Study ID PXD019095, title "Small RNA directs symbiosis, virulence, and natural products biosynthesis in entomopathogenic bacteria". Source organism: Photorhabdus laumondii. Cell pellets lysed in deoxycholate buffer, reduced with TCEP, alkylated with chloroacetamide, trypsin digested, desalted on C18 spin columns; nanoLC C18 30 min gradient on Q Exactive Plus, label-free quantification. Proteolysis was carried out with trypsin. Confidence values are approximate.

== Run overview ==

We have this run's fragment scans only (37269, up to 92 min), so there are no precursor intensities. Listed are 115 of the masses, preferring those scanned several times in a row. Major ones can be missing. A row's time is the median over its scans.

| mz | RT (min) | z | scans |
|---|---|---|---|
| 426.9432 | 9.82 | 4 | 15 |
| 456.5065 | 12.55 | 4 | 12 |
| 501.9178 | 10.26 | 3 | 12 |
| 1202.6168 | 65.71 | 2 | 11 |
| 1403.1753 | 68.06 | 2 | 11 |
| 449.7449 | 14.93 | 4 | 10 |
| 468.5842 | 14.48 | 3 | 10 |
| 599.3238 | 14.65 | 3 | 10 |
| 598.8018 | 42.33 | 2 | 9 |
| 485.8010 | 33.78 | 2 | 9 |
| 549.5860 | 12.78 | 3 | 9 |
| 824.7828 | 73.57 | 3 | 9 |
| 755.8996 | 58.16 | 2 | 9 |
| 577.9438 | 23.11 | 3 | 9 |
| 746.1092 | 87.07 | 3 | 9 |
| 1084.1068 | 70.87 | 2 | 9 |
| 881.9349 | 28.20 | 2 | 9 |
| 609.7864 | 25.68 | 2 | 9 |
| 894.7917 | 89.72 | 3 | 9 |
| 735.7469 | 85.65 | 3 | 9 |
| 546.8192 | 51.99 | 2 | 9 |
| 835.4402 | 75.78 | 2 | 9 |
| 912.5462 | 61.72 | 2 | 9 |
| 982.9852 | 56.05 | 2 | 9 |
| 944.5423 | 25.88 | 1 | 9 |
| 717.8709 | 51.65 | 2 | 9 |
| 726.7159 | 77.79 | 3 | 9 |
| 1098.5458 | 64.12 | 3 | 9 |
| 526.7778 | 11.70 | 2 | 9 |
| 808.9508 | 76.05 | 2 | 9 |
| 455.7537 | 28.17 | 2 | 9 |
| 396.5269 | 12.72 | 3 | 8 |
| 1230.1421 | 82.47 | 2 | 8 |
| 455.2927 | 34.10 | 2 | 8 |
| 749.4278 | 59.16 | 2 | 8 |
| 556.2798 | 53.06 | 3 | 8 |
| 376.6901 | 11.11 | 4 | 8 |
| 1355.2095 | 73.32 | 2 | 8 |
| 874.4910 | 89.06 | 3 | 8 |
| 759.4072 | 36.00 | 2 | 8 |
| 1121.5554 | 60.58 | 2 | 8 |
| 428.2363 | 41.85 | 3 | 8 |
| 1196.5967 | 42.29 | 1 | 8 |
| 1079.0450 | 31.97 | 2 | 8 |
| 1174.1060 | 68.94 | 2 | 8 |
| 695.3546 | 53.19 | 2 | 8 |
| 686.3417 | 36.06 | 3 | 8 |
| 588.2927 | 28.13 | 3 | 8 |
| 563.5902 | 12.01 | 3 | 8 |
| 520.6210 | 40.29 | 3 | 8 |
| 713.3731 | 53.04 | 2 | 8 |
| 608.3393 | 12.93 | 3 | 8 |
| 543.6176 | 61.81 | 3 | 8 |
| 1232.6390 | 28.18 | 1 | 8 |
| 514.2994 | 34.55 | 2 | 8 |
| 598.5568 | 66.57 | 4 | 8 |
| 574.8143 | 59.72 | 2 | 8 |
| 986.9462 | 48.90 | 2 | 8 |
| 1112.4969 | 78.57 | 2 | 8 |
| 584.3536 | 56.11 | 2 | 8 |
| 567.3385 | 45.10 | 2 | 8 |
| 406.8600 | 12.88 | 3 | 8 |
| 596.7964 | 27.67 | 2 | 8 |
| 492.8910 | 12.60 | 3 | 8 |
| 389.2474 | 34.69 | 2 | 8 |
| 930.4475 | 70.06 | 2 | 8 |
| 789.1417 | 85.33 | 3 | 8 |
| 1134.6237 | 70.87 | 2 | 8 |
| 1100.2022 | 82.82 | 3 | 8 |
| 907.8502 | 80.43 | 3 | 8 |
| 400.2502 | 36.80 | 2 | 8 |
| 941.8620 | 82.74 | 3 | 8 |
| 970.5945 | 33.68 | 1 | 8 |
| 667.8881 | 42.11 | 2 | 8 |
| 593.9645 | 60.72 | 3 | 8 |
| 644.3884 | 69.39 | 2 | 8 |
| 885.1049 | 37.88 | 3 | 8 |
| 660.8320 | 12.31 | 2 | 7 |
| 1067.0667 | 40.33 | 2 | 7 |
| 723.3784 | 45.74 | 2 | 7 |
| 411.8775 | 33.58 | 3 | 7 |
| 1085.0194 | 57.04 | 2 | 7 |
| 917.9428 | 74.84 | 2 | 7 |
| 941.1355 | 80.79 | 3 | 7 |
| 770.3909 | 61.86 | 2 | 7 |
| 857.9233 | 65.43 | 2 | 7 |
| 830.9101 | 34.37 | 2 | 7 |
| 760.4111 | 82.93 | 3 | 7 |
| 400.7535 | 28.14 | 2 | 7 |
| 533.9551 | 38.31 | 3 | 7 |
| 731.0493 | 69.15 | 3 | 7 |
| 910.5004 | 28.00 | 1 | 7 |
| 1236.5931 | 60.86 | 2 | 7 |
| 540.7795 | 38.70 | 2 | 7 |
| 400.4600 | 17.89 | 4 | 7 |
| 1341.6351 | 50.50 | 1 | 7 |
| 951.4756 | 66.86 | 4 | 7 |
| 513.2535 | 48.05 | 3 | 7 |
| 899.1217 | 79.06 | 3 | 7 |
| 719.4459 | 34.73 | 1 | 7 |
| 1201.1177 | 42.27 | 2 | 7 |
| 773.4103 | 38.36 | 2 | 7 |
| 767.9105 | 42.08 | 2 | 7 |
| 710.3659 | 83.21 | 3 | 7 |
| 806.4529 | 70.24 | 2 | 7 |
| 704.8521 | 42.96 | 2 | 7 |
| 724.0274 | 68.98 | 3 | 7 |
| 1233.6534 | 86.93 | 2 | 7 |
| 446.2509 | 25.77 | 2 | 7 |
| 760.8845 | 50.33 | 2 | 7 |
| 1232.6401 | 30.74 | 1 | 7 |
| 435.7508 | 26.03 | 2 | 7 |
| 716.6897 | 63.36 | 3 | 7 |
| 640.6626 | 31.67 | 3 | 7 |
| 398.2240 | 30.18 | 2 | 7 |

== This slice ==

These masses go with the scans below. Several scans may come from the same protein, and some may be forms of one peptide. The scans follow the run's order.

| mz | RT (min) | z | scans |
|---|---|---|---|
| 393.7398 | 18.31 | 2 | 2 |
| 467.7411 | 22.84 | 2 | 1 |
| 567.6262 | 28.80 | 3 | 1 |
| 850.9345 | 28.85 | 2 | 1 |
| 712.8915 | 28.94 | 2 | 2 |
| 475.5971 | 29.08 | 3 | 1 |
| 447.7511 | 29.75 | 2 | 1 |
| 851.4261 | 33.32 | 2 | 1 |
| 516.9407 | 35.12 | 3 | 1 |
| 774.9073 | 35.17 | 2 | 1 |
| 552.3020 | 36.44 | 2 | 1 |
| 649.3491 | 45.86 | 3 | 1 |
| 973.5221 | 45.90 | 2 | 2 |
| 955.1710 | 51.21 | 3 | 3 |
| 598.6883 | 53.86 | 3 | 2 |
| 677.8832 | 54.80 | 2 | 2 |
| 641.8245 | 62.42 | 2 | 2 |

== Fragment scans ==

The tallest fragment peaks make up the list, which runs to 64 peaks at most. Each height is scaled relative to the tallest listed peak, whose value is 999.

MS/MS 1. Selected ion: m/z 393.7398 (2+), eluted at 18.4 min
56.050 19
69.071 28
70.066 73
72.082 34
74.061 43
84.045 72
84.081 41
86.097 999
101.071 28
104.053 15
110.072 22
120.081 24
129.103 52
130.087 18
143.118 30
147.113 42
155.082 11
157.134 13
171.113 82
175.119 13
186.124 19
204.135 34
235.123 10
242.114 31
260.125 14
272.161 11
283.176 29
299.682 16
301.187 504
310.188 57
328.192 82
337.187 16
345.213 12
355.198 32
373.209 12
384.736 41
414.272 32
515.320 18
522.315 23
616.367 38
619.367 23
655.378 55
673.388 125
Fragment annotation: y1+ +K 147.113, y2+ +G 204.135, y3+ +P 301.187, y4+ +I 414.272, y5+ +T 515.320, y6+ +T 616.367, y7+ +G 673.388, b2+ +IG 171.113, b3+ +T 272.161, b4+ +T 373.209, y1-H2O+ 129.103, y1-NH3+ 130.087, y2-H2O+ 186.124, y3-H2O+ 283.176, y6-H2O++ 299.682, y7-H2O+ 655.378, y7-H2O++ 328.192, b4-H2O+ 355.198, a2+ 143.118, a4+ 345.213, parent-H2O++ 384.736, internal PG 155.082, internal GTT-H2O 242.114, internal GTT 260.125, Imm-P 70.066, Imm-T 74.061, Imm-K-NH3 84.081, Imm-L/I 86.097
What it could be: {"IGTTIPGK": "99%"}
Source protein: peptidase Do (GPY51_09035, A0A6L9JHY0)

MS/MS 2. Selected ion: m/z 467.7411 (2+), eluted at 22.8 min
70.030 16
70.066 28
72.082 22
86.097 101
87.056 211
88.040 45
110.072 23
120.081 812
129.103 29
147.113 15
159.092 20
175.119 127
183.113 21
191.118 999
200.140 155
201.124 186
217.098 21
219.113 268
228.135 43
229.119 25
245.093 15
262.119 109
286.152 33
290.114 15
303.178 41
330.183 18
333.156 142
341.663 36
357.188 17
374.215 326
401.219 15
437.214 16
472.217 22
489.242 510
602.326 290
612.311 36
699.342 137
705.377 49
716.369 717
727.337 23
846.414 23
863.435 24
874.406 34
Fragment annotation: y1+ +R 175.119, y2+ +Q 303.178, y3+ +A 374.215, y4+ +D 489.242, y5+ +I 602.326, y6+ +N 716.369, y7+ +F 863.435, b2+ +AF 219.113, b3+ +N 333.156, y2-NH3+ 286.152, y3-NH3+ 357.188, y4-NH3+ 472.217, y6-NH3+ 699.342, y7-NH3+ 846.414, a2+ 191.118, internal NI-CO 200.140, internal ID-CO 201.124, internal NI 228.135, internal ID 229.119, internal FN 262.119, Imm-L/I 86.097, Imm-N 87.056, Imm-D 88.040, Imm-F 120.081
What it could be: {"AFNIDAQR": "99%"}
Source protein: peptidase Do (GPY51_09035, A0A6L9JHY0)

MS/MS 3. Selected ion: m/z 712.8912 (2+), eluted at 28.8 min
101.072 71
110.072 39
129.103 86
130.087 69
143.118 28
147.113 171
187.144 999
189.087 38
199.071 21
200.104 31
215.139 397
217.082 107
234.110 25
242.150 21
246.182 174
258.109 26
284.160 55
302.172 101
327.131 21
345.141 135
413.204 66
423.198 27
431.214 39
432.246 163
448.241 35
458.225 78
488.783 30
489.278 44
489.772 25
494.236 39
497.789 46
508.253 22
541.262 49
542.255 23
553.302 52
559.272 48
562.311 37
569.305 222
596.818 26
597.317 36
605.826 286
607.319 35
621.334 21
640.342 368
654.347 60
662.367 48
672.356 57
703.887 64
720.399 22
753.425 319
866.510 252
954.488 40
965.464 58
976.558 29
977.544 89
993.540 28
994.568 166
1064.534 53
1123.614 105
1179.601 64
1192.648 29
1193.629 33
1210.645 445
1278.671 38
Fragment annotation: y1+ +K 147.113, y2+ +V 246.182, y4+ +GE 432.246, y5+ +H 569.305, y6+ +A 640.342, y7+ +I 753.425, y8+ +L 866.510, y9+ +Q 994.568, y9++ 497.789, y10+ +E 1123.614, y10++ 562.311, y11+ +S 1210.645, y11++ 605.826, y12++ +L 662.367, b2+ +TL 215.139, b3+ +S 302.172, b4+ +E 431.214, b5+ +Q 559.272, b6+ +L 672.356, b9+ +IAH 993.540, b11+ +GE 1179.601, b12+ +V 1278.671, y1-H2O+ 129.103, y1-NH3+ 130.087, y9-H2O+ 976.558, y9-NH3+ 977.544, y9-H2O++ 488.783, y9-NH3++ 489.278, y10-H2O++ 553.302, y11-NH3+ 1193.629, y11-H2O++ 596.818, y11-NH3++ 597.317, b3-H2O+ 284.160, b4-H2O+ 413.204, b5-H2O+ 541.262, b6-H2O+ 654.347, a2+ 187.144, parent-H2O++ 703.887, internal SE-CO 189.087, internal SE-H2O 199.071, internal SE 217.082, internal QL 242.150, internal EQ 258.109, internal SEQ-H2O 327.131, internal SEQ 345.141, internal HGEV 423.198, internal LSEQ 458.225, Imm-Q 101.072, Imm-H 110.072, y9-NH3++ iso1 489.772
What it could be: {"TLSEQLIAHGEVK": "99%"}
Source protein: peptidase Do (GPY51_09035, A0A6L9JHY0)

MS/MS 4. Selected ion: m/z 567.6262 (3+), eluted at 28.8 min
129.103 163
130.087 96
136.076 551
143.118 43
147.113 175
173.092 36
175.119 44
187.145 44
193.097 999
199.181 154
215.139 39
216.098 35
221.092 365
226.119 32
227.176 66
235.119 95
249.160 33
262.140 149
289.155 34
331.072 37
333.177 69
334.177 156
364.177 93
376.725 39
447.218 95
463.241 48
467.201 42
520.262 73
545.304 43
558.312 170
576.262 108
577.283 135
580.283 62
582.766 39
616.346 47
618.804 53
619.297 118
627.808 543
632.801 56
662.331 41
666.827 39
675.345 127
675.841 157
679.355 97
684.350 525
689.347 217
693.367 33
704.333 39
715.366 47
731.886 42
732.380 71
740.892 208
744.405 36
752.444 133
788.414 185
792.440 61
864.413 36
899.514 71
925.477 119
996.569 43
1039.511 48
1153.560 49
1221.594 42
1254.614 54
Fragment annotation: y1+ +K 147.113, y2+ +D 262.140, y3+ +A 333.177, y4+ +N 447.218, y5+ +E 576.262, y6+ +I 689.347, y7+ +V 788.414, y8+ +H 925.477, y8++ 463.241, y9+ +N 1039.511, y9++ 520.262, y10+ +N 1153.560, y10++ 577.283, y12++ +LT 684.350, y13++ +I 740.892, b2+ +GY 221.092, b3+ +I 334.177, y1-H2O+ 129.103, y1-NH3+ 130.087, y12-H2O++ 675.345, y13-H2O++ 731.886, y13-NH3++ 732.380, b12-H2O++ 675.841, a2+ 193.097, internal LT-CO 187.145, internal IL-CO 199.181, internal LT 215.139, internal TN 216.098, internal IL 227.176, internal TNNH 467.201, Imm-Y 136.076
What it could be: {"GYILTNNHVIENADK": "99%"}
Source protein: peptidase Do (GPY51_09035, A0A6L9JHY0)

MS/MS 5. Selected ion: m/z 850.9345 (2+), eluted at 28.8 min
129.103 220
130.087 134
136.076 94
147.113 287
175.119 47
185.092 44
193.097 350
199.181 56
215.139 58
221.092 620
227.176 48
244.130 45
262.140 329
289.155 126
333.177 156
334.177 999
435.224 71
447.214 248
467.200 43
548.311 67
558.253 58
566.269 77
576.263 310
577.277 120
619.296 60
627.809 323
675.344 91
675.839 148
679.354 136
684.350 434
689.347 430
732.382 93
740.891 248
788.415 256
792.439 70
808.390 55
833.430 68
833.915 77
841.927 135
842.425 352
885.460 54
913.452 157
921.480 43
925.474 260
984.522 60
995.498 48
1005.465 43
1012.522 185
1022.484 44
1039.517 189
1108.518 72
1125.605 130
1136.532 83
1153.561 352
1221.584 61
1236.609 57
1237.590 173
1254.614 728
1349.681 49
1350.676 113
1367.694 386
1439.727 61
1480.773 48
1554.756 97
Same neutral mass as scan 4, at another charge and at about the same time. Recurring here: scan 4's y5+, y6+, y7+, y8+, y9+, y10+, y12++ and y13++.
Fragment annotation: y1+ +K 147.113, y2+ +D 262.140, y3+ +A 333.177, y5+ +EN 576.263, y6+ +I 689.347, y7+ +V 788.415, y8+ +H 925.474, y9+ +N 1039.517, y10+ +N 1153.561, y12+ +LT 1367.694, y12++ 684.350, y13+ +I 1480.773, y13++ 740.891, b2+ +GY 221.092, b3+ +I 334.177, b5+ +LT 548.311, b8+ +NNH 913.452, b9+ +V 1012.522, b10+ +I 1125.605, b13+ +ENA 1439.727, b14+ +D 1554.756, y1-H2O+ 129.103, y1-NH3+ 130.087, y2-H2O+ 244.130, y5-H2O+ 558.253, y9-NH3+ 1022.484, y10-NH3+ 1136.532, y12-H2O+ 1349.681, y12-H2O++ 675.344, y13-NH3++ 732.382, b9-NH3+ 995.498, b12-H2O+ 1350.676, b12-H2O++ 675.839, a2+ 193.097, a8+ 885.460, a9+ 984.522, parent-H2O++ 841.927, parent-NH3++ 842.425, internal IL-CO 199.181, internal LT 215.139, internal IL 227.176, internal TNNH 467.200, Imm-Y 136.076
What it could be: {"GYILTNNHVIENADK": "99%"}
Source protein: peptidase Do (GPY51_09035, A0A6L9JHY0)

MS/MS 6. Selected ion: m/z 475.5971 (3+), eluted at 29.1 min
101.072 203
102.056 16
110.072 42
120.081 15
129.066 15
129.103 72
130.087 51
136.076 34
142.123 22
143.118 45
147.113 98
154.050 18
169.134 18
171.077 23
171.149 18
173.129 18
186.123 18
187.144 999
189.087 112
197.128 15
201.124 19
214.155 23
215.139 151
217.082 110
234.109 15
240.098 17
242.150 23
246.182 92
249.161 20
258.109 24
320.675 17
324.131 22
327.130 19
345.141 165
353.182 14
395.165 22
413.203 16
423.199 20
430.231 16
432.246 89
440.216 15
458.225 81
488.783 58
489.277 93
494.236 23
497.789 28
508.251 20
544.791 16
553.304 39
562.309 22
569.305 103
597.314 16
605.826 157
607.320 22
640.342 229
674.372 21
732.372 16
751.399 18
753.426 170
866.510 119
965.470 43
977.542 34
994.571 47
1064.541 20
The same neutral mass as scan 3, in a different charge state and at about the same time. Shared peaks include that scan's y5+, y6+, y7+, y8+, y9+, y9++, y10++ and y11++.
Fragment annotation: y1+ +K 147.113, y2+ +V 246.182, y4+ +GE 432.246, y5+ +H 569.305, y6+ +A 640.342, y6++ 320.675, y7+ +I 753.426, y8+ +L 866.510, y9+ +Q 994.571, y9++ 497.789, y10++ +E 562.309, y11++ +S 605.826, b2+ +TL 215.139, y1-H2O+ 129.103, y1-NH3+ 130.087, y9-NH3+ 977.542, y9-H2O++ 488.783, y9-NH3++ 489.277, y10-H2O++ 553.304, y11-NH3++ 597.314, b2-H2O+ 197.128, b4-H2O+ 413.203, a2+ 187.144, internal LS-CO 173.129, internal SE-CO 189.087, internal LS 201.124, internal QL-CO 214.155, internal SE 217.082, internal EQ-H2O 240.098, internal QL 242.150, internal EQ 258.109, internal HGE 324.131, internal SEQ-H2O 327.130, internal SEQ 345.141, internal AHGE 395.165, internal HGEV 423.199, internal LSEQ 458.225, Imm-Q 101.072, Imm-E 102.056, Imm-H 110.072
What it could be: {"TLSEQLIAHGEVK": "99%"}
Source protein: peptidase Do (GPY51_09035, A0A6L9JHY0)

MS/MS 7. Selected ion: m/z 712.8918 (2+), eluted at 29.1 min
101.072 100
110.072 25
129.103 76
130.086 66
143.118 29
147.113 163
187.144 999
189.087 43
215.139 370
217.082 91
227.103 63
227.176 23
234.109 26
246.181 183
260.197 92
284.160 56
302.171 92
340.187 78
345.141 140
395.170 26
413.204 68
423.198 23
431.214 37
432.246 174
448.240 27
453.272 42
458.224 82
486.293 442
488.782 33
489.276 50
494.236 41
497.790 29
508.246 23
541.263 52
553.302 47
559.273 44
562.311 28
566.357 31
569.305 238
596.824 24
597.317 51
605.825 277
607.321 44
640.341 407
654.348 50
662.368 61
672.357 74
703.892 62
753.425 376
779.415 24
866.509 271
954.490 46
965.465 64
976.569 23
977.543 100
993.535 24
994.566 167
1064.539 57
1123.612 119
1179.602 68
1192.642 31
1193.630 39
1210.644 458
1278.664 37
The same neutral mass as scan 6, at another charge and at about the same time. Recurring here: scan 6's y5+, y6+, y7+, y8+, y9+, y9++, y10++ and y11++.
Fragment annotation: y1+ +K 147.113, y2+ +V 246.181, y4+ +GE 432.246, y5+ +H 569.305, y6+ +A 640.341, y7+ +I 753.425, y8+ +L 866.509, y9+ +Q 994.566, y9++ 497.790, y10+ +E 1123.612, y10++ 562.311, y11+ +S 1210.644, y11++ 605.825, y12++ +L 662.368, b2+ +TL 215.139, b3+ +S 302.171, b4+ +E 431.214, b5+ +Q 559.273, b6+ +L 672.357, b9+ +IAH 993.535, b11+ +GE 1179.602, b12+ +V 1278.664, y1-H2O+ 129.103, y1-NH3+ 130.086, y9-NH3+ 977.543, y9-H2O++ 488.782, y9-NH3++ 489.276, y10-H2O++ 553.302, y11-H2O+ 1192.642, y11-H2O++ 596.824, y11-NH3++ 597.317, b3-H2O+ 284.160, b4-H2O+ 413.204, b5-H2O+ 541.263, b6-H2O+ 654.348, a2+ 187.144, parent-H2O++ 703.892, internal SE-CO 189.087, internal SE 217.082, internal LI 227.176, internal SEQ 345.141, internal AHGE 395.170, internal HGEV 423.198, internal LSEQ 458.224, Imm-Q 101.072, Imm-H 110.072, y11-H2O+ iso1 1193.630
What it could be: {"TLSEQLIAHGEVK": "99%"}
Source protein: peptidase Do (GPY51_09035, A0A6L9JHY0)

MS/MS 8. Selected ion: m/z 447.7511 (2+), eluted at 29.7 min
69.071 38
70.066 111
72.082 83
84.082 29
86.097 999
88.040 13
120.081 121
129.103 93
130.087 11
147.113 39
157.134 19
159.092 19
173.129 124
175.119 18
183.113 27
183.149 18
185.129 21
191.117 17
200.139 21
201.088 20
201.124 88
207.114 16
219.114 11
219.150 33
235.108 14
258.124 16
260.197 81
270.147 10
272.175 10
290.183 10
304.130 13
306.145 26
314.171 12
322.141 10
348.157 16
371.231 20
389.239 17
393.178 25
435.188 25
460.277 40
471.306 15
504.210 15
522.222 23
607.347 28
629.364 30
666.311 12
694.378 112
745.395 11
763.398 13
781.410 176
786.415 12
Fragment annotation: y1+ +K 147.113, y2+ +L 260.197, y3+ +E 389.239, y4+ +A 460.277, y5+ +F 607.347, y6+ +S 694.378, y7+ +S 781.410, b2+ +IS 201.124, y1-H2O+ 129.103, y1-NH3+ 130.087, y3-H2O+ 371.231, y7-H2O+ 763.398, b2-H2O+ 183.113, b3-H2O+ 270.147, a2+ 173.129, internal FA-CO 191.117, internal AE 201.088, internal SF-CO 207.114, internal FA 219.114, internal SF 235.108, internal SSF-H2O 304.130, internal SFA 306.145, internal AEL 314.171, internal SSF 322.141, internal FAE 348.157, internal SSFA 393.178, internal SFAE 435.188, Imm-K-NH3 84.082, Imm-L/I 86.097, Imm-F 120.081
What it could be: {"ISSFAELK": "99%"}
Source protein: peptidase Do (GPY51_09035, A0A6L9JHY0)

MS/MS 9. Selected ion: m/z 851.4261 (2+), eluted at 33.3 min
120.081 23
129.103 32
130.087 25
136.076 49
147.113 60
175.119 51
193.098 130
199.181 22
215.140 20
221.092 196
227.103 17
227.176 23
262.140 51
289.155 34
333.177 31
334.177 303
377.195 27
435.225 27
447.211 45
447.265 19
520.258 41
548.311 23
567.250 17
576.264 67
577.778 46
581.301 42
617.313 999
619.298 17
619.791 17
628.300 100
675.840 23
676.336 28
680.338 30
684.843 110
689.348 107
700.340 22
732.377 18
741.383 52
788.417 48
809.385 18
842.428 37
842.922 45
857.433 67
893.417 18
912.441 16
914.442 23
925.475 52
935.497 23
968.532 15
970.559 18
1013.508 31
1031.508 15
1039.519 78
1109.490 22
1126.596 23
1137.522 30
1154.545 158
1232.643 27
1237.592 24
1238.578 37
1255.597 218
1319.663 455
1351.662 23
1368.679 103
Relative to scan 4, this peptide measures about 0.98 Da heavier. The peaks in common include that scan's y2+, y3+, y5+, y6+, y7+, y8+, y9+ and y9++. Shifted by that mass, divided by the ion's charge: that scan's y10+ to 1154.545, y10++ to 577.778, y12++ to 684.843, y13++ to 741.383.
Fragment annotation: y1+ +K 147.113, y2+ +D 262.140, y3+ +A 333.177, y5+ +EN 576.264, y6+ +I 689.348, y7+ +V 788.417, y8+ +H 925.475, y9+ +N 1039.519, y9++ 520.258, y10+ +N(+0.98) 1154.545, y10++ 577.778, y12+ +LT 1368.679, y12++ 684.843, y13++ +I 741.383, b2+ +GY 221.092, b3+ +I 334.177, b4+ +L 447.265, b5+ +T 548.311, b8+ +N(+0.98)NH 914.442, b9+ +V 1013.508, b10+ +I 1126.596, y1-H2O+ 129.103, y1-NH3+ 130.087, y10-NH3+ 1137.522, y12-H2O++ 675.840, y13-H2O++ 732.377, b12-H2O+ 1351.662, b12-H2O++ 676.336, a2+ 193.098, parent-H2O++ 842.428, parent-NH3++ 842.922, internal IL-CO 199.181, internal LT 215.140, internal IL 227.176, Imm-Y 136.076
What it could be: {"GYILTN(+0.98)NHVIENADK": "98%"}
Source protein: peptidase Do (GPY51_09035, A0A6L9JHY0)

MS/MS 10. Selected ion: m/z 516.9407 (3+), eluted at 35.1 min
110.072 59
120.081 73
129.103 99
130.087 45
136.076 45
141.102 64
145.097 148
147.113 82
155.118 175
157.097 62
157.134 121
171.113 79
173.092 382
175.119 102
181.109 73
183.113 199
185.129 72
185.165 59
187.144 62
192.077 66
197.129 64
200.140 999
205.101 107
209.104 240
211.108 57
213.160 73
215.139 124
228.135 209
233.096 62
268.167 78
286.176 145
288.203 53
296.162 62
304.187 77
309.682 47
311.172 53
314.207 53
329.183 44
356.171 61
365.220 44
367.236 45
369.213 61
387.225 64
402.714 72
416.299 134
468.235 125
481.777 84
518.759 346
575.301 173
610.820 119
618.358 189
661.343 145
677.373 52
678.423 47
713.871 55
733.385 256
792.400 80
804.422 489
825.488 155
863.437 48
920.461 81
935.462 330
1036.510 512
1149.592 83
Fragment annotation: y1+ +R 175.119, y2+ +L 288.203, y3+ +K 416.299, y5+ +SD 618.358, y5++ 309.682, y6+ +D 733.385, y7+ +A 804.422, y7++ 402.714, y8+ +M 935.462, y8++ 468.235, y9+ +T 1036.510, y9++ 518.759, y10+ +I 1149.592, y10++ 575.301, y11++ +A 610.820, y12++ +T 661.343, b2+ +NL 228.135, b3+ +T 329.183, b2-NH3+ 211.108, b3-H2O+ 311.172, a2+ 200.140, internal TA-CO 145.097, internal AI-CO 157.134, internal TA 173.092, internal AI 185.129, internal LT-CO 187.144, internal LT-H2O 197.129, internal TM-CO 205.101, internal LT 215.139, internal TM 233.096, internal LTA-H2O 268.167, internal LTA 286.176, internal TAIT 387.225
What it could be: {"NLTAITMADSDKLR": "99%"}
Source protein: peptidase Do (GPY51_09035, A0A6L9JHY0)
Probable second peptide in the scan: LGADGNALFR (2+), giving b2+ 171.113, y6+ 677.373, y7+ 792.400, y8+ 863.437, y9+ 920.461

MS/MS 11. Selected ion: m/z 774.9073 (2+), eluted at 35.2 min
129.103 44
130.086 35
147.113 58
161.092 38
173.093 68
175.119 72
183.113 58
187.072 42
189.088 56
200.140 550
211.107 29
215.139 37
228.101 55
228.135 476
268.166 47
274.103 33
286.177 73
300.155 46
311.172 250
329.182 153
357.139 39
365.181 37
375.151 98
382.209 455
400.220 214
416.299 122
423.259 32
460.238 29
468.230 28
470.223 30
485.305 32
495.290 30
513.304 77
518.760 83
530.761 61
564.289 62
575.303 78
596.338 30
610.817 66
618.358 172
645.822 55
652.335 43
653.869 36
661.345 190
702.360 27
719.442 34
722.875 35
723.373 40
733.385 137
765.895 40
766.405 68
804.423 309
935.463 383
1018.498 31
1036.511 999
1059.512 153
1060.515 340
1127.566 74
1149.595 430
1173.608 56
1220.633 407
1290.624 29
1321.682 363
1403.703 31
Same neutral mass as scan 10, in a different charge state and at about the same time. Shared peaks include that scan's y7+, y8+, y9+, y9++, y10+, y10++, y11++ and y12++.
Fragment annotation: y1+ +R 175.119, y3+ +KL 416.299, y5+ +SD 618.358, y6+ +D 733.385, y7+ +A 804.423, y8+ +M 935.463, y9+ +T 1036.511, y9++ 518.760, y10+ +I 1149.595, y10++ 575.303, y11+ +A 1220.633, y11++ 610.817, y12+ +T 1321.682, y12++ 661.345, b2+ +NL 228.135, b3+ +T 329.182, b4+ +A 400.220, b5+ +I 513.304, b10+ 1018.498, y12-H2O++ 652.335, b2-NH3+ 211.107, b3-H2O+ 311.172, b4-H2O+ 382.209, b5-H2O+ 495.290, b6-H2O+ 596.338, a2+ 200.140, a5+ 485.305, parent-H2O++ 765.895, internal TA 173.093, internal AD 187.072, internal LT 215.139, internal LTA-H2O 268.166, internal ADS 274.103, internal LTA 286.177, parent-H2O++ iso1 766.405
What it could be: {"NLTAITMADSDKLR": "99%"}
Source protein: peptidase Do (GPY51_09035, A0A6L9JHY0)

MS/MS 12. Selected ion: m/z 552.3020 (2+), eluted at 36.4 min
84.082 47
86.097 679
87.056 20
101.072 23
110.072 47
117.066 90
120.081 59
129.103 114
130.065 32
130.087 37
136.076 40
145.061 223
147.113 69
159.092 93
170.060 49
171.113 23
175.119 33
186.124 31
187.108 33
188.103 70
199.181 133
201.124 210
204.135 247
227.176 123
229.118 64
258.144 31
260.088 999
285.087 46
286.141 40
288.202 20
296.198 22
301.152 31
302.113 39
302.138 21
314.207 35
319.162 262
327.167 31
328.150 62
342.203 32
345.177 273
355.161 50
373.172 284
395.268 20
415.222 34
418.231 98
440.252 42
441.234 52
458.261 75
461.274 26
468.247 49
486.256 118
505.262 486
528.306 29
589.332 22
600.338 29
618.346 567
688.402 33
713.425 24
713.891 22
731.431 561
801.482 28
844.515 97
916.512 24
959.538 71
Fragment annotation: y1+ +K 147.113, y2+ +G 204.135, y3+ +D 319.162, y4+ +V 418.231, y5+ +S 505.262, y6+ +I 618.346, y7+ +L 731.431, y8+ +I 844.515, y9+ +D 959.538, b2+ +SG 145.061, b3+ +D 260.088, b4+ +I 373.172, b5+ +L 486.256, y1-H2O+ 129.103, y1-NH3+ 130.087, y2-H2O+ 186.124, y2-NH3+ 187.108, y3-H2O+ 301.152, y3-NH3+ 302.138, y6-H2O+ 600.338, y7-H2O+ 713.425, b4-H2O+ 355.161, b5-H2O+ 468.247, a2+ 117.066, a4+ 345.177, a5+ 458.261, internal IL-CO 199.181, internal IS 201.124, internal IL 227.176, internal DI 229.118, internal GDI 286.141, internal LIS-H2O 296.198, internal LIS 314.207, internal DIL 342.203, internal ISVD 415.222, Imm-K-NH3 84.082, Imm-L/I 86.097
What it could be: {"SGDILISVDGK": "99%"}
Source protein: peptidase Do (GPY51_09035, A0A6L9JHY0)

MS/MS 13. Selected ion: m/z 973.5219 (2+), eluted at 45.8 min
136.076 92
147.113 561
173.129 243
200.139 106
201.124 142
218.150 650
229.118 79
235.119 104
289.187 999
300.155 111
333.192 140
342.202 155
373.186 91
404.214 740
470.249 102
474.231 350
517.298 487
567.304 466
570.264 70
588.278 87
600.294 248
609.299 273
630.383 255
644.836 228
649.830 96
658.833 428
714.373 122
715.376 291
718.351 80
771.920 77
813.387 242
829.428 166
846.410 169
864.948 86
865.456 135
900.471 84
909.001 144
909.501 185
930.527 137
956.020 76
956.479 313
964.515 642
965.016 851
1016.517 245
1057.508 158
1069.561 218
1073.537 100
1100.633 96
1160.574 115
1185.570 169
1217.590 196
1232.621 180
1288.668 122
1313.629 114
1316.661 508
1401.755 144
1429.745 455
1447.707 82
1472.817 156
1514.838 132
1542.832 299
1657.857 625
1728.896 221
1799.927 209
Fragment annotation: y1+ +K 147.113, y2+ +A 218.150, y3+ +A 289.187, y4+ +D 404.214, y5+ +I 517.298, y6+ +I 630.383, y10+ 930.527, y12+ +GL 1100.633, y15+ +PFQ 1472.817, y18++ +STR 909.001, b4+ 474.231, b6+ +PF 718.351, b7+ +Q 846.410, b9+ +GL 1016.517, b10+ +G 1073.537, b11+ +S 1160.574, b12+ +G 1217.590, b12++ 609.299, b13+ +V 1316.661, b13++ 658.833, b14+ +I 1429.745, b14++ 715.376, b15+ +I 1542.832, b15++ 771.920, b16+ +D 1657.857, b16++ 829.428, b17+ +A 1728.896, b17++ 864.948, b18+ +A 1799.927, b18++ 900.471, y2-H2O+ 200.139, y2-NH3+ 201.124, b12-H2O++ 600.294, b13-H2O++ 649.830, a13+ 1288.668, a14+ 1401.755, a15+ 1514.838, parent-H2O++ 964.515, parent-NH3++ 965.016, internal ID 229.118, internal IDA 300.155, internal IID 342.202, internal PFQ 373.186, b17++ iso1 865.456, y18++ iso1 909.501
What it could be: {"ESTRPFQGLGSGVIIDAAK": "99%"}
Source protein: peptidase Do (GPY51_09035, A0A6L9JHY0)
Probable second peptide in the scan: TVYSHPQPFQQC(+57.02)SQYINQFPHWK (3+), giving y2+ 333.192, y3+ 470.249, y4+ 567.304, b5+ 588.278, y5+ 714.373, b7+ 813.387, y7+ 956.479, b9+ 1057.508, y8+ 1069.561, b10+ 1185.570, y9+ 1232.621, b11+ 1313.629, y11+ 1447.707

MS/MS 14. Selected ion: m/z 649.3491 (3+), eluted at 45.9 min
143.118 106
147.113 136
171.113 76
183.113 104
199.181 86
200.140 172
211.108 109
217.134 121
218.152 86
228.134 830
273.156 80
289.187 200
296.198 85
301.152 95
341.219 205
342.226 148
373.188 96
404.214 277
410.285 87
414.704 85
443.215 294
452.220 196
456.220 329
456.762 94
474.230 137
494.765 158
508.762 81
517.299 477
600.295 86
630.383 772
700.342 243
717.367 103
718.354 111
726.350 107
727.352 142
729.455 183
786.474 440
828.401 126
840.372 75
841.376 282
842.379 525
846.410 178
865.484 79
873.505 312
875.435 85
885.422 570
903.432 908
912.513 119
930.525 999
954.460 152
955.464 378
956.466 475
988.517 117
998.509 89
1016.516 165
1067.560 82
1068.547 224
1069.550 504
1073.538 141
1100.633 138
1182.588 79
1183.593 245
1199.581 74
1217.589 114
The same neutral mass as scan 13, at another charge and at about the same time. The peaks in common include that scan's y1+, y2+, y3+, y4+, y5+, y6+, y10+ and y12+.
Fragment annotation: y1+ +K 147.113, y2+ +A 218.152, y3+ +A 289.187, y4+ +D 404.214, y5+ +I 517.299, y6+ +I 630.383, y7+ +V 729.455, y8+ +G 786.474, y9+ +S 873.505, y10+ +G 930.525, y12+ +GL 1100.633, y17++ 865.484, b4+ 474.230, b6+ +PF 718.354, b7+ +Q 846.410, b8+ +G 903.432, b8++ 452.220, b9+ +L 1016.516, b9++ 508.762, b10+ +G 1073.538, b12+ +SG 1217.589, y2-H2O+ 200.140, y10-H2O+ 912.513, y10-H2O++ 456.762, b4-H2O+ 456.220, b6-H2O+ 700.342, b7-H2O+ 828.401, b7-H2O++ 414.704, b8-H2O+ 885.422, b8-H2O++ 443.215, b9-H2O+ 998.509, b12-H2O+ 1199.581, b12-H2O++ 600.295, a8+ 875.435, a9+ 988.517, internal GL-CO 143.118, internal GL 171.113, internal GLG 228.134, internal GSGV 301.152, internal PFQ 373.188
What it could be: {"ESTRPFQGLGSGVIIDAAK": "99%"}
Source protein: peptidase Do (GPY51_09035, A0A6L9JHY0)

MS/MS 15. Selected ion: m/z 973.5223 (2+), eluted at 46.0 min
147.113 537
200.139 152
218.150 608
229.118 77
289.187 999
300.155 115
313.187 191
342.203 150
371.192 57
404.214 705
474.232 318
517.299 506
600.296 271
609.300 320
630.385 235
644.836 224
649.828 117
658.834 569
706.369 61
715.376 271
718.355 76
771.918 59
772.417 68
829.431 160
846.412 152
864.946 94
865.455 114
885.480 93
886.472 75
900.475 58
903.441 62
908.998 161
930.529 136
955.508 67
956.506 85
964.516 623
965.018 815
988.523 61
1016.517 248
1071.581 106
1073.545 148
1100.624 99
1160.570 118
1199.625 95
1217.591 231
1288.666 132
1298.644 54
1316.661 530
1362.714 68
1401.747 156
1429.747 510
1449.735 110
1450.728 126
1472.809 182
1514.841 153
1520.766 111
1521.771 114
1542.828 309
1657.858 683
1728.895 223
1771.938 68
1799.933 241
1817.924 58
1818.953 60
Same precursor as scan 13 and at about the same time. Shared peaks include that scan's y3+, y4+, y5+, y6+, y10+, y12+, y15+ and y18++.
Fragment annotation: y1+ +K 147.113, y2+ +A 218.150, y3+ +A 289.187, y4+ +D 404.214, y5+ +I 517.299, y6+ +I 630.385, y10+ 930.529, y12+ +GL 1100.624, y15+ +PFQ 1472.809, y18++ +STR 908.998, b4+ 474.232, b6+ +PF 718.355, b7+ +Q 846.412, b8+ +G 903.441, b9+ +L 1016.517, b10+ +G 1073.545, b11+ +S 1160.570, b12+ +G 1217.591, b12++ 609.300, b13+ +V 1316.661, b13++ 658.834, b14+ +I 1429.747, b14++ 715.376, b15+ +I 1542.828, b15++ 771.918, b16+ +D 1657.858, b16++ 829.431, b17+ +A 1728.895, b17++ 864.946, b18+ +A 1799.933, b18++ 900.475, y2-H2O+ 200.139, b12-H2O++ 600.296, b13-H2O+ 1298.644, b13-H2O++ 649.828, b14-H2O++ 706.369, a9+ 988.523, a13+ 1288.666, a14+ 1401.747, a15+ 1514.841, a18+ 1771.938, parent-H2O++ 964.516, internal ID 229.118, internal IDA 300.155, internal IID 342.203, internal IDAA 371.192, b15++ iso1 772.417, b17++ iso1 865.455, parent-H2O++ iso1 965.018
What it could be: {"ESTRPFQGLGSGVIIDAAK": "99%"}
Source protein: peptidase Do (GPY51_09035, A0A6L9JHY0)

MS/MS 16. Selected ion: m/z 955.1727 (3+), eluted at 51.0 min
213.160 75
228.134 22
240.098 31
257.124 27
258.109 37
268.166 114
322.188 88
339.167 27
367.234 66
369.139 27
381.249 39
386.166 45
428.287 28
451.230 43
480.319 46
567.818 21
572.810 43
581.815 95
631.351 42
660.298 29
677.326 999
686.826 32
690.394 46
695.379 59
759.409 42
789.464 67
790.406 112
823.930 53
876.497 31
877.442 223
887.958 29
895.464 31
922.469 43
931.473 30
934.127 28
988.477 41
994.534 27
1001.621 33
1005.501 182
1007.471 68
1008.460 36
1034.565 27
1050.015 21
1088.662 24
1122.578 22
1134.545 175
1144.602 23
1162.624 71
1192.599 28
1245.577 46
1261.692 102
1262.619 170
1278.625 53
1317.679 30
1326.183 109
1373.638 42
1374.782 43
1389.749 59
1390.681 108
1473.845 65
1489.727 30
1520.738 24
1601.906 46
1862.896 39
Fragment annotation: y2+ +FR 322.188, y3+ +E 451.230, y5+ +PE 677.326, y5++ 339.167, y6+ +I 790.406, y7+ +S 877.442, y8+ +Q 1005.501, y9+ +E 1134.545, y10+ +Q 1262.619, y11+ +Q 1390.681, y12+ +V 1489.727, y16+ 1862.896, y18++ +HV 1050.015, y21++ +VSV 1192.599, y24++ +PAV 1326.183, b2+ +VL 213.160, b4+ +PA 381.249, b5+ +V 480.319, b10+ 1001.621, b11+ +S 1088.662, b14+ +GTQ 1374.782, b15+ +V 1473.845, b16+ +Q 1601.906, y5-NH3+ 660.298, y8-NH3+ 988.477, y10-NH3+ 1245.577, y11-NH3+ 1373.638, y11-H2O++ 686.826, y24-NH3++ 1317.679, internal QV 228.134, internal QE-H2O 240.098, internal QQ 257.124, internal QE 258.109, internal PAV 268.166, internal PAVV 367.234, internal QQE 386.166
What it could be: {"VLPAVVSVHVSGTQVQQEQSIPEEFR": "99%"}
Source protein: peptidase Do (GPY51_09035, A0A6L9JHY0)

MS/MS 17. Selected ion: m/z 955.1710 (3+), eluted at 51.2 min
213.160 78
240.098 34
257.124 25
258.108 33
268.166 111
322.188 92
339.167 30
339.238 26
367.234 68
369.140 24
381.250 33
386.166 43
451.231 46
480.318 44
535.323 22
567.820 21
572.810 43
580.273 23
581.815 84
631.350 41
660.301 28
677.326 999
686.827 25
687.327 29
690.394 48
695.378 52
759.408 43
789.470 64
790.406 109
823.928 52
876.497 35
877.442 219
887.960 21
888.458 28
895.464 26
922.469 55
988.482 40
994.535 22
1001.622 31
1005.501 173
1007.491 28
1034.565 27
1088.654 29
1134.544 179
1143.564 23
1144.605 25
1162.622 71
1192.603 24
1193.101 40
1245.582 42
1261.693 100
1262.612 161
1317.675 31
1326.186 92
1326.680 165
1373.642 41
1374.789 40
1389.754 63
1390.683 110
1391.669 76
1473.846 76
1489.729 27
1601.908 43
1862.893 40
Same precursor as scan 16 and at about the same time. The peaks in common include scan 16's y7+, y8+, y9+, y10+, y12+, y16+, y21++ and y24++.
Fragment annotation: y2+ +FR 322.188, y3+ +E 451.231, y4+ +E 580.273, y5+ +P 677.326, y5++ 339.167, y6+ +I 790.406, y7+ +S 877.442, y8+ +Q 1005.501, y9+ +E 1134.544, y10+ +Q 1262.612, y12+ +VQ 1489.729, y16+ 1862.893, y21++ 1192.603, y24++ +PAV 1326.186, b2+ +VL 213.160, b4+ +PA 381.250, b5+ +V 480.318, b10+ 1001.622, b11+ +S 1088.654, b14+ +GTQ 1374.789, b15+ +V 1473.846, b16+ +Q 1601.908, y5-NH3+ 660.301, y8-NH3+ 988.482, y10-NH3+ 1245.582, y11-NH3+ 1373.642, y11-H2O++ 686.827, y11-NH3++ 687.327, y24-NH3++ 1317.675, internal QE-H2O 240.098, internal QQ 257.124, internal QE 258.108, internal PAV 268.166, internal PAVV 367.234, internal QQE 386.166, y21++ iso1 1193.101, y24++ iso1 1326.680
What it could be: {"VLPAVVSVHVSGTQVQQEQSIPEEFR": "99%"}
Source protein: peptidase Do (GPY51_09035, A0A6L9JHY0)

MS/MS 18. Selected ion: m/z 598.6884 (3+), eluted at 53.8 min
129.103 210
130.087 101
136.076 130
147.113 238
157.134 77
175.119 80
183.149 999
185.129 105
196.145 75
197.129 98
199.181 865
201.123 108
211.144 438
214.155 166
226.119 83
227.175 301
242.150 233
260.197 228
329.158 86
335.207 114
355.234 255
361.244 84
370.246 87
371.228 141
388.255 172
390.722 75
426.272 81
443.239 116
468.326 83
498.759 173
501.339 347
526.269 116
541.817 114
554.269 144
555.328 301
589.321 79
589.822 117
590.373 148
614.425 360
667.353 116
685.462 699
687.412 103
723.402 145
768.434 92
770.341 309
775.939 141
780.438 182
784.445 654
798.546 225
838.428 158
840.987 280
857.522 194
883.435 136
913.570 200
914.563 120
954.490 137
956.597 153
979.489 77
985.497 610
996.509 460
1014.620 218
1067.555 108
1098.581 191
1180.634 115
Fragment annotation: y1+ +K 147.113, y2+ +L 260.197, y3+ +Q 388.255, y4+ +L 501.339, y5+ +L 614.425, y6+ +A 685.462, y7+ +I 798.546, y8+ +D 913.570, y9+ +T 1014.620, y14++ 784.445, y15++ +L 840.987, b2+ +LL 227.175, b5+ +GRD 555.328, b7+ +PQ 780.438, b7++ 390.722, b9+ +TD 996.509, b9++ 498.759, b11+ +IA 1180.634, y1-H2O+ 129.103, y1-NH3+ 130.087, y3-H2O+ 370.246, y3-NH3+ 371.228, y14-NH3++ 775.939, b9-NH3+ 979.489, a2+ 199.181, internal IA-CO 157.134, internal IA 185.129, internal LQ-CO 214.155, internal PQ 226.119, internal LQ 242.150, internal GRD 329.158, internal LLQ 355.234, internal ALLQ 426.272, internal LLQL 468.326, y8+ iso1 914.563
What it could be: {"LLGRDPQTDIALLQLK": "99%"}
Source protein: peptidase Do (GPY51_09035, A0A6L9JHY0)

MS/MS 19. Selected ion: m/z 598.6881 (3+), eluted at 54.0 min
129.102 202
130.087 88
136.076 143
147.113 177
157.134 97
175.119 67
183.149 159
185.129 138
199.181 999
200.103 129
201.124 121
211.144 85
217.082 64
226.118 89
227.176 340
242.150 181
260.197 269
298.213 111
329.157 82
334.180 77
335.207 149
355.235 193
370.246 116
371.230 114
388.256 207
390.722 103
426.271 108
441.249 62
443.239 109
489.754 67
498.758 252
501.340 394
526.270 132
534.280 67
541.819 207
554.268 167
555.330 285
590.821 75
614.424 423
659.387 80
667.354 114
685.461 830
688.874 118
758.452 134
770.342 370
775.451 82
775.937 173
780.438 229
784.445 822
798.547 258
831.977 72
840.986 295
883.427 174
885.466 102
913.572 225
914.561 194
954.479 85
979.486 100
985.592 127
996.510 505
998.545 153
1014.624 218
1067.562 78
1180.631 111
The same precursor as scan 18 and at about the same time. Recurring here: scan 18's y4+, y5+, y6+, y7+, y8+, y9+, y14++ and y15++.
Fragment annotation: y1+ +K 147.113, y2+ +L 260.197, y3+ +Q 388.256, y4+ +L 501.340, y5+ +L 614.424, y6+ +A 685.461, y7+ +I 798.547, y8+ +D 913.572, y9+ +T 1014.624, y14++ 784.445, y15++ +L 840.986, b2+ +LL 227.176, b5+ +GRD 555.330, b7+ +PQ 780.438, b7++ 390.722, b8++ +T 441.249, b9+ +D 996.510, b9++ 498.758, b11+ +IA 1180.631, b11++ 590.821, y1-H2O+ 129.102, y1-NH3+ 130.087, y3-H2O+ 370.246, y3-NH3+ 371.230, y14-NH3++ 775.937, y15-H2O++ 831.977, b9-NH3+ 979.486, b9-H2O++ 489.754, a2+ 199.181, internal IA-CO 157.134, internal IA 185.129, internal TD 217.082, internal PQ 226.118, internal LQ 242.150, internal IAL 298.213, internal GRD 329.157, internal LLQ 355.235, internal ALLQ 426.271, y8+ iso1 914.561
What it could be: {"LLGRDPQTDIALLQLK": "99%"}
Source protein: peptidase Do (GPY51_09035, A0A6L9JHY0)

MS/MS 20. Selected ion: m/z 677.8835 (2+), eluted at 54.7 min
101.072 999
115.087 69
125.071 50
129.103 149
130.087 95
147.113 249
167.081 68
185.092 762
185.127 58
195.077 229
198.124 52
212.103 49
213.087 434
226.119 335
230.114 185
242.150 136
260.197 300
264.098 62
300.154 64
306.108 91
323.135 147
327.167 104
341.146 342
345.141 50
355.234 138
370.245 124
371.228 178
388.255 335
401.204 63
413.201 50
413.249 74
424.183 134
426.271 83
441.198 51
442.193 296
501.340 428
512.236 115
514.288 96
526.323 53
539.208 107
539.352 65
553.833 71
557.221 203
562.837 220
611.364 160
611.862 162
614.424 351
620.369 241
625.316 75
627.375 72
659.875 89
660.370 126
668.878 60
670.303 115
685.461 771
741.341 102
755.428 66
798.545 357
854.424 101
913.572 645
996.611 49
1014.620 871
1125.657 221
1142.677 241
Compared with scan 19, the neutral mass is about 439.29 Da lighter. Shared peaks include that scan's y2+, y3+, y4+, y5+, y6+, y7+, y8+ and y9+. Shifted by that mass: scan 19's b7+ to 341.146 (b3+ here), b9+ to 557.221 (b5+ here), b11+ to 741.341 (b7+ here).
Fragment annotation: y1+ +K 147.113, y2+ +L 260.197, y3+ +Q 388.255, y4+ +L 501.340, y5+ +L 614.424, y6+ +A 685.461, y7+ +I 798.545, y8+ +D 913.572, y9+ +T 1014.620, y10+ +Q 1142.677, y11++ +P 620.369, b2+ +DP 213.087, b3+ +Q 341.146, b4+ +T 442.193, b5+ +D 557.221, b6+ +I 670.303, b7+ +A 741.341, b8+ +L 854.424, y1-H2O+ 129.103, y1-NH3+ 130.087, y3-H2O+ 370.245, y3-NH3+ 371.228, y9-H2O+ 996.611, y10-NH3+ 1125.657, y10-H2O++ 562.837, y11-H2O++ 611.364, b2-H2O+ 195.077, b3-H2O+ 323.135, b4-H2O+ 424.183, b5-H2O+ 539.208, a2+ 185.092, parent-H2O++ 668.878, internal IA 185.127, internal PQ-CO 198.124, internal QT-H2O 212.103, internal PQ 226.119, internal QT 230.114, internal LQ 242.150, internal DIA 300.154, internal PQT 327.167, internal QTD 345.141, internal LLQ 355.234, internal TDIA 401.204, internal ALLQ 426.271, Imm-Q 101.072, y11-H2O++ iso1 611.862
What it could be: {"DPQTDIALLQLK": "99%"}
Source protein: peptidase Do (GPY51_09035, A0A6L9JHY0)

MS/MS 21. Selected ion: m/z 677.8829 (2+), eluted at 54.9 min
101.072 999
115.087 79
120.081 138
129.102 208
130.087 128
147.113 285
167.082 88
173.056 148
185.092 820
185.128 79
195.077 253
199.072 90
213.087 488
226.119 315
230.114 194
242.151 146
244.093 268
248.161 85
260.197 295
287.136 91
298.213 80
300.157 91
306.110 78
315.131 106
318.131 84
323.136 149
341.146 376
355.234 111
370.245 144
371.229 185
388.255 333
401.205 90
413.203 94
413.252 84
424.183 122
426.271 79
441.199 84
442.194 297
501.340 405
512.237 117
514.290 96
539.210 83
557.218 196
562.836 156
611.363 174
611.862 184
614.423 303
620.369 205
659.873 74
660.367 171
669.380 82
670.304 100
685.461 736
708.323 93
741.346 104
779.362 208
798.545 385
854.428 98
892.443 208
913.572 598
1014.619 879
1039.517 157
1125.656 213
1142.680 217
Same precursor as scan 20 and at about the same time. Recurring here: that scan's y4+, y5+, y6+, y7+, y8+, y9+, y10+ and y11++.
Fragment annotation: y1+ +K 147.113, y2+ +L 260.197, y3+ +Q 388.255, y4+ +L 501.340, y5+ +L 614.423, y6+ +A 685.461, y7+ +I 798.545, y8+ +D 913.572, y9+ +T 1014.619, y10+ +Q 1142.680, y11++ +P 620.369, b2+ +DP 213.087, b3+ +Q 341.146, b4+ +T 442.194, b5+ +D 557.218, b6+ +I 670.304, b7+ +A 741.346, b8+ +L 854.428, y1-H2O+ 129.102, y1-NH3+ 130.087, y3-H2O+ 370.245, y3-NH3+ 371.229, y10-NH3+ 1125.656, y10-H2O++ 562.836, y11-H2O++ 611.363, y11-NH3++ 611.862, b2-H2O+ 195.077, b3-H2O+ 323.136, b4-H2O+ 424.183, b5-H2O+ 539.210, a2+ 185.092, internal IA 185.128, internal PQ 226.119, internal QT 230.114, internal LQ 242.151, internal IAL 298.213, internal DIA 300.157, internal LLQ 355.234, internal TDIA 401.205, internal ALLQ 426.271, Imm-Q 101.072
What it could be: {"DPQTDIALLQLK": "99%"}
Source protein: peptidase Do (GPY51_09035, A0A6L9JHY0)

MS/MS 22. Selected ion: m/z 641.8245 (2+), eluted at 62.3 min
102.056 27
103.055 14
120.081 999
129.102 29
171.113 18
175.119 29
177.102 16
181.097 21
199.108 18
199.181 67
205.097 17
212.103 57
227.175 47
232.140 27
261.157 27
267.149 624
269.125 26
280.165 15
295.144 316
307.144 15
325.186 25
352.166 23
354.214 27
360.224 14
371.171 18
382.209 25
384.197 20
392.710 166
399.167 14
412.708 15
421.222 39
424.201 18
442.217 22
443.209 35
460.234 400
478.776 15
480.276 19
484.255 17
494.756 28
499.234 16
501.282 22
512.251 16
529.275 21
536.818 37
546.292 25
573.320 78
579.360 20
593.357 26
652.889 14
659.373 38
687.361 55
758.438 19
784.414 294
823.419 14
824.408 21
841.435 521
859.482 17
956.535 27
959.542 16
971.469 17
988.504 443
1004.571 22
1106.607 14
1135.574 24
Fragment annotation: y1+ +R 175.119, y2+ +G 232.140, y4+ +PM 460.234, y5+ +L 573.320, y6+ +N 687.361, y7+ +P 784.414, y7++ 392.710, y8+ +G 841.435, y8++ 421.222, y9+ +F 988.504, y9++ 494.756, y10+ +F 1135.574, b2+ +FF 295.144, b3+ +F 442.217, b4+ +G 499.234, b7+ +PNL 823.419, y4-NH3+ 443.209, y7-NH3++ 384.197, y8-NH3+ 824.408, y8-NH3++ 412.708, y9-NH3+ 971.469, b3-H2O+ 424.201, a2+ 267.149, internal FG-CO 177.102, internal FG 205.097, internal PN 212.103, internal GPN 269.125, internal PNL 325.186, internal FFG 352.166, internal GPNL 382.209, Imm-F 120.081
What it could be: {"FFFGPNLPMGR": "99%"}
Source protein: peptidase Do (GPY51_09035, A0A6L9JHY0)
Probable second peptide in the scan: ILAGGKPHALGGLFFEPTVLADVNK (4+), giving b2+ 227.175, y2+ 261.157, y3+ 360.224, y5+ 546.292, y6+ 659.373, y7+ 758.438, y8+ 859.482, y9+ 956.535

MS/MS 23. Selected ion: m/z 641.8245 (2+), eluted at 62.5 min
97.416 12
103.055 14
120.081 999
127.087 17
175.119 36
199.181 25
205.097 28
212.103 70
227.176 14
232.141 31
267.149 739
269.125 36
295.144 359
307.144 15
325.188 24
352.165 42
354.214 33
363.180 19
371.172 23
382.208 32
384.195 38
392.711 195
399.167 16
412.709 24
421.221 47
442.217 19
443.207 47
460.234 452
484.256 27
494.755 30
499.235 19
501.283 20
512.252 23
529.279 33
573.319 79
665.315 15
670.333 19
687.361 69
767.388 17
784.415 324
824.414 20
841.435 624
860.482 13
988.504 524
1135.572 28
Same precursor as scan 22 and at about the same time. Recurring here: that scan's y6+, y7+, y7++, y8+, y8++, y9+, y9++ and y10+.
Fragment annotation: y1+ +R 175.119, y2+ +G 232.141, y3+ +M 363.180, y4+ +P 460.234, y5+ +L 573.319, y6+ +N 687.361, y7+ +P 784.415, y7++ 392.711, y8+ +G 841.435, y8++ 421.221, y9+ +F 988.504, y9++ 494.755, y10+ +F 1135.572, b2+ +FF 295.144, b3+ +F 442.217, b4+ +G 499.235, y4-NH3+ 443.207, y6-NH3+ 670.333, y7-NH3+ 767.388, y7-NH3++ 384.195, y8-NH3+ 824.414, y8-NH3++ 412.709, a2+ 267.149, internal FG 205.097, internal PN 212.103, internal GPN 269.125, internal PNL 325.188, internal FFG 352.165, internal GPNL 382.208, Imm-F 120.081
What it could be: {"FFFGPNLPMGR": "99%"}
Source protein: peptidase Do (GPY51_09035, A0A6L9JHY0)

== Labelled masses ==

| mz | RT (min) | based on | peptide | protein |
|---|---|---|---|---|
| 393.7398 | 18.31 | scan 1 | IGTTIPGK | peptidase Do (A0A6L9JHY0) |
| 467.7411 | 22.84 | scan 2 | AFNIDAQR | peptidase Do (A0A6L9JHY0) |
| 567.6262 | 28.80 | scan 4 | GYILTNNHVIENADK | peptidase Do (A0A6L9JHY0) |
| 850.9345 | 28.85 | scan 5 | GYILTNNHVIENADK | peptidase Do (A0A6L9JHY0) |
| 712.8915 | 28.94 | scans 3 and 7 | TLSEQLIAHGEVK | peptidase Do (A0A6L9JHY0) |
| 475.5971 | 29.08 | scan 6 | TLSEQLIAHGEVK | peptidase Do (A0A6L9JHY0) |
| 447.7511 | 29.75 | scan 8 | ISSFAELK | peptidase Do (A0A6L9JHY0) |
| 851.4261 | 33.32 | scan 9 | GYILTN(+0.98)NHVIENADK | peptidase Do (A0A6L9JHY0) |
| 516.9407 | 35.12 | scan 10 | NLTAITMADSDKLR | peptidase Do (A0A6L9JHY0) |
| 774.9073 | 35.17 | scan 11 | NLTAITMADSDKLR | peptidase Do (A0A6L9JHY0) |
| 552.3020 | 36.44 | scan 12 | SGDILISVDGK | peptidase Do (A0A6L9JHY0) |
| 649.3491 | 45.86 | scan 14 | ESTRPFQGLGSGVIIDAAK | peptidase Do (A0A6L9JHY0) |
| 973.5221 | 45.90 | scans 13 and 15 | ESTRPFQGLGSGVIIDAAK | peptidase Do (A0A6L9JHY0) |
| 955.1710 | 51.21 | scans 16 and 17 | VLPAVVSVHVSGTQVQQEQSIPEEFR | peptidase Do (A0A6L9JHY0) |
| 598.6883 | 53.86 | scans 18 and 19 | LLGRDPQTDIALLQLK | peptidase Do (A0A6L9JHY0) |
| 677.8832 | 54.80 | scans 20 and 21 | DPQTDIALLQLK | peptidase Do (A0A6L9JHY0) |
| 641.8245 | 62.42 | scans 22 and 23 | FFFGPNLPMGR | peptidase Do (A0A6L9JHY0) |

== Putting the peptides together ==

- Scans 1, 2, 3, 4, 5, 6, 7, 8, 9, 10, 11, 12, 13, 14, 15, 16, 17, 18, 19, 20, 21, 22 and 23: 12 peptides of peptidase Do (GPY51_09035, A0A6L9JHY0). These scans cover residues 49-119, 134-149, 153-166, 256-268, 286-293, 313-323, 325-332 and 335-342 of its 458 residues.